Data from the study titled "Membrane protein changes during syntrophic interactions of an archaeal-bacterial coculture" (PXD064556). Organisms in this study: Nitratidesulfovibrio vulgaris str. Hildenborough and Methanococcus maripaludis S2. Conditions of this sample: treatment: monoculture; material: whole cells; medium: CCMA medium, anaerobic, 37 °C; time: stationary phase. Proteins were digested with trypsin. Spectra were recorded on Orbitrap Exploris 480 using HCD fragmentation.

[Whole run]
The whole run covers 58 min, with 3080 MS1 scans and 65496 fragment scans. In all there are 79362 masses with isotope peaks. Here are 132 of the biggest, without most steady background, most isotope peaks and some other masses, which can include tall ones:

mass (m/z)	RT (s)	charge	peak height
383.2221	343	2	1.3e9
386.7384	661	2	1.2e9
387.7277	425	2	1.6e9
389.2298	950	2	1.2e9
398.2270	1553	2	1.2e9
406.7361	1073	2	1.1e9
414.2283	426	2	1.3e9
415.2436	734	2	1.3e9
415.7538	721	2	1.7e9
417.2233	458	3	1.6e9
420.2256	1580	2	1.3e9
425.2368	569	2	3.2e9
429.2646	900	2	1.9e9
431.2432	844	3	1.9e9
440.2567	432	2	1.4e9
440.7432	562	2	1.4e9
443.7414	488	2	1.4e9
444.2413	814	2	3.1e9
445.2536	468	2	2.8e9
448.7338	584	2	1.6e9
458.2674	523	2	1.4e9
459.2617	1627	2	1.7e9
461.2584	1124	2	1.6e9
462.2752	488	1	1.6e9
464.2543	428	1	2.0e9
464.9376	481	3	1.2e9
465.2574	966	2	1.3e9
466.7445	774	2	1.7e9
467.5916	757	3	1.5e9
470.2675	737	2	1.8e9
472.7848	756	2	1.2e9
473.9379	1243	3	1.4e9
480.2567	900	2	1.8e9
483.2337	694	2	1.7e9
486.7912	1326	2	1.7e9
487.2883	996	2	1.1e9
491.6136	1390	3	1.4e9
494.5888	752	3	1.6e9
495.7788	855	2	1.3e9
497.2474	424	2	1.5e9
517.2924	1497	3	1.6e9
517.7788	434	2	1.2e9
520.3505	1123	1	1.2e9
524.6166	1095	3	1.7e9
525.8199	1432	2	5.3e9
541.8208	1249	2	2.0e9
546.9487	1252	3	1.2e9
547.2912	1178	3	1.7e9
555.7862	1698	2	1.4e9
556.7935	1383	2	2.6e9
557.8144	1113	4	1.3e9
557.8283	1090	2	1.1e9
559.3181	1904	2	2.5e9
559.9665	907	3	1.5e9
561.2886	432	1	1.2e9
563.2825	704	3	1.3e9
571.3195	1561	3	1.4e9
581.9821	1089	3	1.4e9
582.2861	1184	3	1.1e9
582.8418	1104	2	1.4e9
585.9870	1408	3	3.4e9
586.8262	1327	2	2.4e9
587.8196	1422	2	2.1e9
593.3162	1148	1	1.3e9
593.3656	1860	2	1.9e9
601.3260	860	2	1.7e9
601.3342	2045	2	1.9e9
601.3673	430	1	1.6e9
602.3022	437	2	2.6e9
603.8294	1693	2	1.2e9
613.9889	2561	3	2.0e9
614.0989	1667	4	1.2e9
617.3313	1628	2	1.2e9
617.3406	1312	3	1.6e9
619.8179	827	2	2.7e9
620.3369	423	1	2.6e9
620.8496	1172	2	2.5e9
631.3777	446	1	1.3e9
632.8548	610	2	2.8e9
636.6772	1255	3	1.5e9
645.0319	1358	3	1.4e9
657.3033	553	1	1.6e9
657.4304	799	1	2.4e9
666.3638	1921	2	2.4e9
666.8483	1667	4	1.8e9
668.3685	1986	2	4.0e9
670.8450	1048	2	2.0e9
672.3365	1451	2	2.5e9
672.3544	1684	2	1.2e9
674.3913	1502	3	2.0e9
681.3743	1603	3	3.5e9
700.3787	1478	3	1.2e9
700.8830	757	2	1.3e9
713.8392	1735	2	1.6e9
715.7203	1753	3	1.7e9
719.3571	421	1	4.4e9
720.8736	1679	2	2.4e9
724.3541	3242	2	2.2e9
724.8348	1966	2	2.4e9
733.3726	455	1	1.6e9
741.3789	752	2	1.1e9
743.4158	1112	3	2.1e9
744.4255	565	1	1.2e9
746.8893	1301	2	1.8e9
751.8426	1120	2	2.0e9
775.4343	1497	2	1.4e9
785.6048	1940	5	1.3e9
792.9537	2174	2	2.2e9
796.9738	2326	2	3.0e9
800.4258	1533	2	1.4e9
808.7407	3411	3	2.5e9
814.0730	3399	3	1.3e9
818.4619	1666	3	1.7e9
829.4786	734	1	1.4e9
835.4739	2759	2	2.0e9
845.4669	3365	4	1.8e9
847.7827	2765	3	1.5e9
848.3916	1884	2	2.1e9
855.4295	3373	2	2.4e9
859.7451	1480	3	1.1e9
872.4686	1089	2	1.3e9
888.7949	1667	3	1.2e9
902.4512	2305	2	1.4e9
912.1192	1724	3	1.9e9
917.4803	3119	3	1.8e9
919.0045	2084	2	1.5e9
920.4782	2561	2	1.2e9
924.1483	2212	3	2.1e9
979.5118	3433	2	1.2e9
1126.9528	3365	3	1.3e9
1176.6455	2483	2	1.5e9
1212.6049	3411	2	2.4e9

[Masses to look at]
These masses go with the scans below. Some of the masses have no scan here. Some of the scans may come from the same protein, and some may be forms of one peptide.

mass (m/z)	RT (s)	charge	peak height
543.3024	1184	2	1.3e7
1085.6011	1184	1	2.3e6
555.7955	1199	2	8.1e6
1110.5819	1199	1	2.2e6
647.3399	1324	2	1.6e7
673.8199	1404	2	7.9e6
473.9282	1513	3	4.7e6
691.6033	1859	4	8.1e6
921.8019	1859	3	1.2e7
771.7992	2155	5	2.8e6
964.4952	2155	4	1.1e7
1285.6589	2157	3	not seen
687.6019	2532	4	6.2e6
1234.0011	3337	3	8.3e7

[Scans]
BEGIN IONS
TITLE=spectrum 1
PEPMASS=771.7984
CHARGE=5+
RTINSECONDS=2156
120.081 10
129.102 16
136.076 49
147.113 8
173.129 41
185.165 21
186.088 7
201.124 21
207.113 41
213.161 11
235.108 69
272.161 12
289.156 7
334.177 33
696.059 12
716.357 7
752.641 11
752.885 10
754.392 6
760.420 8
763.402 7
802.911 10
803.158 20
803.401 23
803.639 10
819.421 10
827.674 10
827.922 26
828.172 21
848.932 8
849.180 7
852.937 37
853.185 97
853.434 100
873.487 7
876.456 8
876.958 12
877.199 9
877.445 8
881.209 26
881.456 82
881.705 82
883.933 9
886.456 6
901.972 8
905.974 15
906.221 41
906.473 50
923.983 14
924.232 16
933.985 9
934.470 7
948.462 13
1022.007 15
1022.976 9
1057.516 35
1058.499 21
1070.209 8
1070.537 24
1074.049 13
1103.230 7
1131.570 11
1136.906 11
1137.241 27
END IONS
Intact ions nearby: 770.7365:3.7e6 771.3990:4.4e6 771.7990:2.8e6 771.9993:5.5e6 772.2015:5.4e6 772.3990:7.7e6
Rank 1: YAVITVSDSRFNEIISGHDITDKSGEFLKDELGAK (confidence 0.90)
Peaks accounted for: 147.113 (y(1)), 760.420 (y(7)), 873.487 (y(8)), 819.421 (y(15)^2), 1074.049 (y(20)^2), 716.357 (y(20)^3), 1070.209 (y(29)^3), 1103.230 (y(30)^3), 1136.906 (y(31)^3), 235.108 (b(2)), 334.177 (b(3)), 129.102 (y(1)-18), 201.124 (y(2)-17), 1022.007 (y(19)-17^2), 207.113 (a(2)), 120.081 (imm. F), 136.076 (imm. Y), 1070.537 (y(29)^3 M+1), 1137.241 (y(31)^3 M+1)

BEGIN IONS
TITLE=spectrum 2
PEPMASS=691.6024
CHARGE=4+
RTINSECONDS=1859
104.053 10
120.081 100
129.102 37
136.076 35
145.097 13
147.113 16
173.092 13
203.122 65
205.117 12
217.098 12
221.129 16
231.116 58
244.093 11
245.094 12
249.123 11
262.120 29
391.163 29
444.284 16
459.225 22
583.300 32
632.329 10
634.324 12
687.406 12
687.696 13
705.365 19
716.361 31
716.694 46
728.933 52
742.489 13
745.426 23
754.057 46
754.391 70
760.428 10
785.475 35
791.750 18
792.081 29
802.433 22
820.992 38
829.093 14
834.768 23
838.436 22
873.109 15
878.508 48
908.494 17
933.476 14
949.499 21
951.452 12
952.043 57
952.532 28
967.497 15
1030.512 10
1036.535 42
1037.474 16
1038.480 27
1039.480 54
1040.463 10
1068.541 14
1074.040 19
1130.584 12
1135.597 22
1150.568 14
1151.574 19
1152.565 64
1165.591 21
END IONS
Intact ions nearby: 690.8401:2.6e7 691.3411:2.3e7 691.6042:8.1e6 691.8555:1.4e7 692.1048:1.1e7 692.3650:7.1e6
Relative to scan 1, the neutral mass is about 1091.58 Da lighter. Recurring here: that scan's y(1), y(7), y(20)^2 and y(20)^3.
Rank 1: FNEIISGHDITDKSGEFLKDELGAK (confidence 0.90)
Peaks accounted for: 147.113 (y(1)), 632.329 (y(6)), 760.428 (y(7)), 933.476 (y(17)^2), 1030.512 (y(19)^2), 1074.040 (y(20)^2), 716.361 (y(20)^3), 1130.584 (y(21)^2), 754.057 (y(21)^3), 791.750 (y(22)^3), 834.768 (y(23)^3), 262.120 (b(2)), 391.163 (b(3)), 873.109 (b(24)^3), 129.102 (y(1)-18), 245.094 (b(2)-17), 120.081 (imm. F), 716.694 (y(20)^3 M+1), 754.391 (y(21)^3 M+1), 792.081 (y(22)^3 M+1)
Likely interfering peptide: FTVSFDAATPSIK/2 at m/z 692.36, with 249.123 (b(2)), 444.284 (y(4)), 687.406 (y(7)), 802.433 (y(8)), 949.499 (y(9)), 1036.535 (y(10)), 1135.597 (y(11))

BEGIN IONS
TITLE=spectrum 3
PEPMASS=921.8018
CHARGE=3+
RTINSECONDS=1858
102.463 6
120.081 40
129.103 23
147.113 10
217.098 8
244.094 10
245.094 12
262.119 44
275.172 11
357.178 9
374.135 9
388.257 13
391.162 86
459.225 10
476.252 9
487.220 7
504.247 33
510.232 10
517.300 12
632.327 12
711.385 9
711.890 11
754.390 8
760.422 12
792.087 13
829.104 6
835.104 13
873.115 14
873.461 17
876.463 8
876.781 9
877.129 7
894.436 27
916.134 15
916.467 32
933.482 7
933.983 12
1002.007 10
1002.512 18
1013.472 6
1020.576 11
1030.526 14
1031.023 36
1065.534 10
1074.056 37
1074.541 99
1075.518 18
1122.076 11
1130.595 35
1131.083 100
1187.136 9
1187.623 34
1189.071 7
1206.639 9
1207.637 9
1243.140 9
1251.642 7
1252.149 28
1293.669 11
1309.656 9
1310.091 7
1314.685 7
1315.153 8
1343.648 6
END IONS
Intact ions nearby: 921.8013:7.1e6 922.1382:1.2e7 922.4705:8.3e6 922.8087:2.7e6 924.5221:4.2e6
The same neutral mass as scan 2, in a different charge state and at about the same time. The peaks in common include that scan's b(2), b(3), y(1), y(6), y(7), y(17)^2 and y(19)^2.
Rank 1: FNEIISGHDITDKSGEFLKDELGAK (confidence 0.99)
Peaks accounted for: 147.113 (y(1)), 275.172 (y(3)), 388.257 (y(4)), 517.300 (y(5)), 632.327 (y(6)), 760.422 (y(7)), 1020.576 (y(9)), 1206.639 (y(11)), 1293.669 (y(12)), 711.385 (y(13)^2), 933.482 (y(17)^2), 1002.007 (y(18)^2), 1030.526 (y(19)^2), 1251.642 (y(23)^2), 262.119 (b(2)), 391.162 (b(3)), 504.247 (b(4)), 1013.472 (b(9)), 129.103 (y(1)-18), 1065.534 (y(20)-17^2), 1122.076 (y(21)-17^2), 1243.140 (y(23)-17^2), 245.094 (b(2)-17), 374.135 (b(3)-17), 487.220 (b(4)-17), 476.252 (a(4)), 916.134 (parent-17^3), 244.094 (int NE), 357.178 (int NEI), 120.081 (imm. F), 711.890 (y(13)^2 M+1), 916.467 (parent-17^3 M+1), 933.983 (y(17)^2 M+1), 1002.512 (y(18)^2 M+1), 1207.637 (y(11) M+1)

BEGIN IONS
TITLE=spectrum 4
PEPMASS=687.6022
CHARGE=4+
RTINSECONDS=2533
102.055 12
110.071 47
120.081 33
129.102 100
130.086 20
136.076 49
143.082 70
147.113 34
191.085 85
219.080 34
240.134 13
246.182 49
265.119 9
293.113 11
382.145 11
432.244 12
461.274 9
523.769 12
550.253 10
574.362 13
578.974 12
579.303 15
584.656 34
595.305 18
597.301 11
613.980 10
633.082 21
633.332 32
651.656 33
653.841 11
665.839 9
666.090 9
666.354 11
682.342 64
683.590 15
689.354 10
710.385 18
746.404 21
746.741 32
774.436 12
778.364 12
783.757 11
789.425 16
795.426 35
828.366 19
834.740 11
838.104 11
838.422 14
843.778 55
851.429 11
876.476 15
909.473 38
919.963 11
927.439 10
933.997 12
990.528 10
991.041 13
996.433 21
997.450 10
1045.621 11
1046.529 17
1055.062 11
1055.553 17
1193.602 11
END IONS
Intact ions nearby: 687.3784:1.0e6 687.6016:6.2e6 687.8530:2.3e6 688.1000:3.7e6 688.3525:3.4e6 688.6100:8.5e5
Rank 1: SMYEKELDGFKIIFHNLSYGEVK (confidence 0.99)
Peaks accounted for: 147.113 (y(1)), 246.182 (y(2)), 432.244 (y(4)), 595.305 (y(5)), 682.342 (y(6)), 795.426 (y(7)), 909.473 (y(8)), 1046.529 (y(9)), 523.769 (y(9)^2), 1193.602 (y(10)), 597.301 (y(10)^2), 653.841 (y(11)^2), 710.385 (y(12)^2), 774.436 (y(13)^2), 876.476 (y(15)^2), 584.656 (y(15)^3), 933.997 (y(16)^2), 990.528 (y(17)^2), 1055.062 (y(18)^2), 746.404 (y(19)^3), 789.425 (y(20)^3), 843.778 (y(21)^3), 633.082 (y(21)^4), 665.839 (y(22)^4), 219.080 (b(2)), 382.145 (b(3)), 996.433 (b(8)), 851.429 (b(14)^2), 919.963 (b(15)^2), 651.656 (b(16)^3), 689.354 (b(17)^3), 834.740 (b(21)^3), 129.102 (y(1)-18), 130.086 (y(1)-17), 191.085 (a(2)), 265.119 (int YE-28), 293.113 (int YE), 550.253 (int YEKE), 102.055 (imm. E), 110.071 (imm. H), 120.081 (imm. F), 136.076 (imm. Y), 633.332 (y(21)^4 M+1), 666.090 (y(22)^4 M+1), 746.741 (y(19)^3 M+1)

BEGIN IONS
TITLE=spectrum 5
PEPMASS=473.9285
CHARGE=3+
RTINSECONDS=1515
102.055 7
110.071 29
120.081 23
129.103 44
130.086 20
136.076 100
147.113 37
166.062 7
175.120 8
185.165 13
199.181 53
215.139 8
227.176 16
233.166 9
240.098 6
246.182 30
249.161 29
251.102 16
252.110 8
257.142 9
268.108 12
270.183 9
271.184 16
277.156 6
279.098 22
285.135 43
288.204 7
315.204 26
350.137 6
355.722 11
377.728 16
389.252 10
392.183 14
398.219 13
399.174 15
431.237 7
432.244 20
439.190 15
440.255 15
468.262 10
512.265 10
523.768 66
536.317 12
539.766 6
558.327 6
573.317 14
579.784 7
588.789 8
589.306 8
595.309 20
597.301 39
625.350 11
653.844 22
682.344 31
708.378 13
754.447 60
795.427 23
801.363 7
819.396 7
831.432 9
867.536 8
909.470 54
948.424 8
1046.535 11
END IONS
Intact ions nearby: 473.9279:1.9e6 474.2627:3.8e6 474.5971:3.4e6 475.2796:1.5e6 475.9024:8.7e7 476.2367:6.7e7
Against scan 4, the neutral mass is about 1327.62 Da lighter. Shared peaks include scan 4's y(5), y(6), y(7), y(8), y(9), y(9)^2, y(10)^2 and y(11)^2.
Rank 1: IIFHNLSYGEVK (confidence 0.99)
Peaks accounted for: 147.113 (y(1)), 246.182 (y(2)), 432.244 (y(4)), 595.309 (y(5)), 682.344 (y(6)), 795.427 (y(7)), 398.219 (y(7)^2), 909.470 (y(8)), 1046.535 (y(9)), 523.768 (y(9)^2), 597.301 (y(10)^2), 653.844 (y(11)^2), 227.176 (b(2)), 625.350 (b(5)), 129.103 (y(1)-18), 130.086 (y(1)-17), 588.789 (y(10)-17^2), 199.181 (a(2)), 251.102 (int SY), 252.110 (int HN), 257.142 (int FH-28), 285.135 (int FH), 350.137 (int YGE), 512.265 (int IFHN), 102.055 (imm. E), 110.071 (imm. H), 120.081 (imm. F), 136.076 (imm. Y)
Likely interfering peptide: YLDYLPVKDPAK/3 at m/z 474.60, with 277.156 (b(2)), 315.204 (y(3)), 392.183 (b(3)), 558.327 (y(5)), 754.447 (y(7)), 867.536 (y(8))

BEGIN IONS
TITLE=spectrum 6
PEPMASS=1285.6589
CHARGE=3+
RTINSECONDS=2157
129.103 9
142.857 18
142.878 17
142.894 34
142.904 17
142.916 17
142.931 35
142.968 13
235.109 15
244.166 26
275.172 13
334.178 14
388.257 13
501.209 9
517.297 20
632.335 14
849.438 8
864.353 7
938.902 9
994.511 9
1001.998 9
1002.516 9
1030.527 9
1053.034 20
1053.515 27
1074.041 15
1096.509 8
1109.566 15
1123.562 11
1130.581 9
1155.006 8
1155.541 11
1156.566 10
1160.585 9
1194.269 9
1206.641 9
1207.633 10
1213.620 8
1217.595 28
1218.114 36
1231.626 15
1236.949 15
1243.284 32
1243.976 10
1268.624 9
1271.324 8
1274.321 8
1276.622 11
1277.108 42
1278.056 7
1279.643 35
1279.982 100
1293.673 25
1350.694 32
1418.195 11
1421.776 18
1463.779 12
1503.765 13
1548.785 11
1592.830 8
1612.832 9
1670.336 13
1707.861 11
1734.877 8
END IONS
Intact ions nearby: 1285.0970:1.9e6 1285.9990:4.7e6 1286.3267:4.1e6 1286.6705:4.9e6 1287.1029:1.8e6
The same neutral mass as scan 1, at another charge and at about the same time. Shared peaks include that scan's b(2), b(3) and y(20)^2.
Rank 1: YAVITVSDSRFNEIISGHDITDKSGEFLKDELGAK (confidence 0.99)
Peaks accounted for: 275.172 (y(3)), 388.257 (y(4)), 517.297 (y(5)), 632.335 (y(6)), 1206.641 (y(11)), 1293.673 (y(12)), 1421.776 (y(13)), 1030.527 (y(19)^2), 1074.041 (y(20)^2), 1130.581 (y(21)^2), 1503.765 (y(27)^2), 235.109 (b(2)), 334.178 (b(3)), 849.438 (b(8)), 1053.034 (b(19)^2), 1109.566 (b(20)^2), 1217.595 (b(22)^2), 1418.195 (b(26)^2), 129.103 (y(1)-18), 1279.643 (parent-18^3), 1279.982 (parent-17^3)

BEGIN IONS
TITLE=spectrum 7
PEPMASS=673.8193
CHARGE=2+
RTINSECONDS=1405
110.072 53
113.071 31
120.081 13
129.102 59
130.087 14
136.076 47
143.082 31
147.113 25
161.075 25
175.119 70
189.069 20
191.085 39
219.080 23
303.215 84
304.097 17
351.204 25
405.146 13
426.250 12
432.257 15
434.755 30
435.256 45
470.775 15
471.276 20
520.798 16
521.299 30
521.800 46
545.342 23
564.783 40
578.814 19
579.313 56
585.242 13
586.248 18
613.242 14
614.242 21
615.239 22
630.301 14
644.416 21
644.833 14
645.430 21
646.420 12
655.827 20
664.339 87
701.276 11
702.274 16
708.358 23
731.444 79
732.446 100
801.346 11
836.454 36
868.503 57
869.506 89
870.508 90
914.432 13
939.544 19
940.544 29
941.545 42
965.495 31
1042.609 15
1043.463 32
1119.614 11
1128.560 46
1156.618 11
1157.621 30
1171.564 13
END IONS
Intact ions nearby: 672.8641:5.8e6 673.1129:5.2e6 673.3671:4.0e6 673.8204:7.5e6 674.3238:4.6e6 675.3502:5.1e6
Rank 1: SMYEKELDGFK (confidence 0.99)
Peaks accounted for: 147.113 (y(1)), 351.204 (y(3)), 579.313 (y(5)), 708.358 (y(6)), 836.454 (y(7)), 965.495 (y(8)), 1128.560 (y(9)), 564.783 (y(9)^2), 630.301 (y(10)^2), 219.080 (b(2)), 129.102 (y(1)-18), 130.087 (y(1)-17), 191.085 (a(2)), 120.081 (imm. F), 136.076 (imm. Y)

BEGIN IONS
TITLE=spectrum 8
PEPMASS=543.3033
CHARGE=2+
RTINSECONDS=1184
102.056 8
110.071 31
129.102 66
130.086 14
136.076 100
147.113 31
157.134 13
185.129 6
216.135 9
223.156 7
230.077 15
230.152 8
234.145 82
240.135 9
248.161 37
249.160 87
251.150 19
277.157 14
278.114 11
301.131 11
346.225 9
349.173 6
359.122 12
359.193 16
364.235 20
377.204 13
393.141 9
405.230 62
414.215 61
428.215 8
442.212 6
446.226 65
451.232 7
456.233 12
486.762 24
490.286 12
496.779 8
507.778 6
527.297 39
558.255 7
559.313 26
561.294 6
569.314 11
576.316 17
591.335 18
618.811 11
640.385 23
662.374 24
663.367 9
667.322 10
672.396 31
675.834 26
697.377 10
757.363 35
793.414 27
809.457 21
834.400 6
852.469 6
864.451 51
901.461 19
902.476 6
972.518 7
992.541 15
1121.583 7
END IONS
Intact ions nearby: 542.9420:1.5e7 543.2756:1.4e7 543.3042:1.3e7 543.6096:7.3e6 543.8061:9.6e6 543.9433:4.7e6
Rank 1: IYHLIPDSK (confidence 0.99)
Peaks accounted for: 147.113 (y(1)), 234.145 (y(2)), 349.173 (y(3)), 446.226 (y(4)), 559.313 (y(5)), 672.396 (y(6)), 809.457 (y(7)), 405.230 (y(7)^2), 972.518 (y(8)), 486.762 (y(8)^2), 277.157 (b(2)), 414.215 (b(3)), 527.297 (b(4)), 640.385 (b(5)), 852.469 (b(7)), 129.102 (y(1)-18), 130.086 (y(1)-17), 216.135 (y(2)-18), 428.215 (y(4)-18), 249.160 (a(2)), 223.156 (int HL-28), 251.150 (int HL), 301.131 (int YH), 364.235 (int HLI), 110.071 (imm. H), 136.076 (imm. Y)
Likely interfering peptide: IYNDEKAMATIETK/3 at m/z 542.94, with 248.161 (y(2)), 377.204 (y(3)), 490.286 (y(4)), 591.335 (y(5)), 662.374 (y(6)), 793.414 (y(7)), 834.400 (b(7)), 864.451 (y(8))

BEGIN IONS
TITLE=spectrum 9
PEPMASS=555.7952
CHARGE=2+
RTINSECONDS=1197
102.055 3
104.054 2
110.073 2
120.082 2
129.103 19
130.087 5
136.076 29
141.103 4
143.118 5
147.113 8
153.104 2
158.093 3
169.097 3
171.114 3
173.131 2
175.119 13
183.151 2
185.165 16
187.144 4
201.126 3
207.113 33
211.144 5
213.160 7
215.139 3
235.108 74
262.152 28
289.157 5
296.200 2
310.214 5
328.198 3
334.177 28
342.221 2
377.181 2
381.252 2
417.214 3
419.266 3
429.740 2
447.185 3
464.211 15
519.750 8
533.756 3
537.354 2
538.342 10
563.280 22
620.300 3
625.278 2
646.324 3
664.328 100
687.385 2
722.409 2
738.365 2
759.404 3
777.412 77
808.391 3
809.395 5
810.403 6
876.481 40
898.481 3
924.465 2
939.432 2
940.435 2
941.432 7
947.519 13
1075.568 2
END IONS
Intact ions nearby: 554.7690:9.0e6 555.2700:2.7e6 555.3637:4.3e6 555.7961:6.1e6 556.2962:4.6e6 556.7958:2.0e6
Rank 1: YAVITVSDSR (confidence 0.99)
Peaks accounted for: 175.119 (y(1)), 262.152 (y(2)), 377.181 (y(3)), 464.211 (y(4)), 563.280 (y(5)), 664.328 (y(6)), 777.412 (y(7)), 876.481 (y(8)), 947.519 (y(9)), 235.108 (b(2)), 334.177 (b(3)), 158.093 (y(1)-17), 447.185 (y(4)-17), 759.404 (y(7)-18), 429.740 (y(8)-18^2), 207.113 (a(2)), 143.118 (int AV-28), 171.114 (int AV), 173.131 (int TV-28), 185.165 (int VI-28), 187.144 (int IT-28), 201.126 (int TV), 213.160 (int VI), 215.139 (int IT), 136.076 (imm. Y)

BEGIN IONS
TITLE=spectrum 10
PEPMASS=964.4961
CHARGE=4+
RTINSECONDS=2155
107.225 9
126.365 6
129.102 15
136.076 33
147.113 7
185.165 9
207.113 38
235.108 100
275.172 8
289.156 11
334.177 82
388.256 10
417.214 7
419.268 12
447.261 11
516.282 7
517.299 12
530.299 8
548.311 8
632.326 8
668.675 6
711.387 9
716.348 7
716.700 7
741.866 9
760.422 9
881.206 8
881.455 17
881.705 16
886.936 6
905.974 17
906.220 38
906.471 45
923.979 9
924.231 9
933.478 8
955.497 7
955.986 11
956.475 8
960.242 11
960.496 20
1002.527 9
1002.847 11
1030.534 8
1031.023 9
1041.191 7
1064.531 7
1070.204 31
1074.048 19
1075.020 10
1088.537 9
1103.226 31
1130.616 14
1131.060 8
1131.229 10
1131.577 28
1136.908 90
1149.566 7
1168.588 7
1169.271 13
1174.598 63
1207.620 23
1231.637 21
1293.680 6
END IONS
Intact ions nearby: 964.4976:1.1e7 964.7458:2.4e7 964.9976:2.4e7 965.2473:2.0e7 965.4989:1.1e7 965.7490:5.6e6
The same neutral mass as scan 1, in a different charge state and at about the same time. Recurring here: that scan's b(2), b(3), y(1), y(7), y(20)^2, y(29)^3, y(30)^3 and y(31)^3.
Rank 1: YAVITVSDSRFNEIISGHDITDKSGEFLKDELGAK (confidence 0.99)
Peaks accounted for: 147.113 (y(1)), 275.172 (y(3)), 388.256 (y(4)), 517.299 (y(5)), 632.326 (y(6)), 760.422 (y(7)), 1293.680 (y(12)), 711.387 (y(13)^2), 933.478 (y(17)^2), 1074.048 (y(20)^2), 1002.847 (y(27)^3), 1041.191 (y(28)^3), 1070.204 (y(29)^3), 1103.226 (y(30)^3), 1136.908 (y(31)^3), 1174.598 (y(32)^3), 881.206 (y(32)^4), 1207.620 (y(33)^3), 905.974 (y(33)^4), 235.108 (b(2)), 334.177 (b(3)), 447.261 (b(4)), 548.311 (b(5)), 741.866 (b(13)^2), 129.102 (y(1)-18), 530.299 (b(5)-18), 207.113 (a(2)), 419.268 (a(4)), 960.242 (parent-17^4), 136.076 (imm. Y), 881.455 (y(32)^4 M+1), 881.705 (y(32)^4 M+2), 906.220 (y(33)^4 M+1), 906.471 (y(33)^4 M+2), 960.496 (parent-17^4 M+1)

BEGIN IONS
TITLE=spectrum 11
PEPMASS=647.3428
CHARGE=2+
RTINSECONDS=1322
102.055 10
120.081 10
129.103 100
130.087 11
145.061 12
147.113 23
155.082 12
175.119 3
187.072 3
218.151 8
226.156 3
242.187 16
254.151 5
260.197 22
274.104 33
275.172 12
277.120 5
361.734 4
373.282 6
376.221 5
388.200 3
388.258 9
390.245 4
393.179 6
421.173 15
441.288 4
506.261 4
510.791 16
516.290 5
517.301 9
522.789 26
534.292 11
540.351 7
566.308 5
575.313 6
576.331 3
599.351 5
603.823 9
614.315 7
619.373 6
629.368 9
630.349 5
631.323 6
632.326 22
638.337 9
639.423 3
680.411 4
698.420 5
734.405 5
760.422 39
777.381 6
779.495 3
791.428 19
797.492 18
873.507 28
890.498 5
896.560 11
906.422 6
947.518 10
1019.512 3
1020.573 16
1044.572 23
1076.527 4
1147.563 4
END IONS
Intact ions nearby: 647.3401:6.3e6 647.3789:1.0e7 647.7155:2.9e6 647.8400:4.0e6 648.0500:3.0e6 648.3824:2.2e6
Compared with scan 2, this peptide measures about 1469.71 Da lighter. The peaks in common include that scan's y(1), y(6) and y(7).
Rank 1: SGEFLKDELGAK (confidence 0.99)
Peaks accounted for: 147.113 (y(1)), 218.151 (y(2)), 275.172 (y(3)), 388.258 (y(4)), 517.301 (y(5)), 632.326 (y(6)), 760.422 (y(7)), 873.507 (y(8)), 1020.573 (y(9)), 510.791 (y(9)^2), 575.313 (y(10)^2), 603.823 (y(11)^2), 145.061 (b(2)), 274.104 (b(3)), 421.173 (b(4)), 777.381 (b(7)), 906.422 (b(8)), 1019.512 (b(9)), 1076.527 (b(10)), 1147.563 (b(11)), 129.103 (y(1)-18), 130.087 (y(1)-17), 614.315 (y(6)-18), 566.308 (y(10)-18^2), 393.179 (a(4)), 638.337 (parent-18^2), 187.072 (int GE), 242.187 (int LK), 277.120 (int EF), 102.055 (imm. E), 120.081 (imm. F)
Likely interfering peptide: NKVVVVTGVPGVGGTTVTQK/3 at m/z 647.38, with 376.221 (y(3)), 540.351 (b(5)), 639.423 (b(6)), 734.405 (y(7)), 791.428 (y(8)), 797.492 (b(8)), 890.498 (y(9)), 896.560 (b(9)), 947.518 (y(10)), 1044.572 (y(11))

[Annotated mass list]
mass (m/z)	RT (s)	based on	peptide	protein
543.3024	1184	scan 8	IYHLIPDSK	moaB
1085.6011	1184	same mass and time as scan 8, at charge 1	IYHLIPDSK	moaB
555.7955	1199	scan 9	YAVITVSDSR	moaB
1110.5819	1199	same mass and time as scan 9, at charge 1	YAVITVSDSR	moaB
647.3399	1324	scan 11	SGEFLKDELGAK	moaB
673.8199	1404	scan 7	SMYEKELDGFK	moaB
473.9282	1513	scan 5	IIFHNLSYGEVK	moaB
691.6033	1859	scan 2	FNEIISGHDITDKSGEFLKDELGAK	moaB
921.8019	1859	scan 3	FNEIISGHDITDKSGEFLKDELGAK	moaB
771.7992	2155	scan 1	YAVITVSDSRFNEIISGHDITDKSGEFLKDELGAK	moaB
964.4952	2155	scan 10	YAVITVSDSRFNEIISGHDITDKSGEFLKDELGAK	moaB
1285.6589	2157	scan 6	YAVITVSDSRFNEIISGHDITDKSGEFLKDELGAK	moaB
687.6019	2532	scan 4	SMYEKELDGFKIIFHNLSYGEVK	moaB
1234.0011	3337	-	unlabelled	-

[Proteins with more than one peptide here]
- Scans 1, 2, 3, 4, 5, 6, 7, 8, 9, 10 and 11: 8 peptides of Molybdenum cofactor biosynthesis protein (moaB, Q6LX67). These scans cover residues 10-53 and 92-114 of its 161 residues.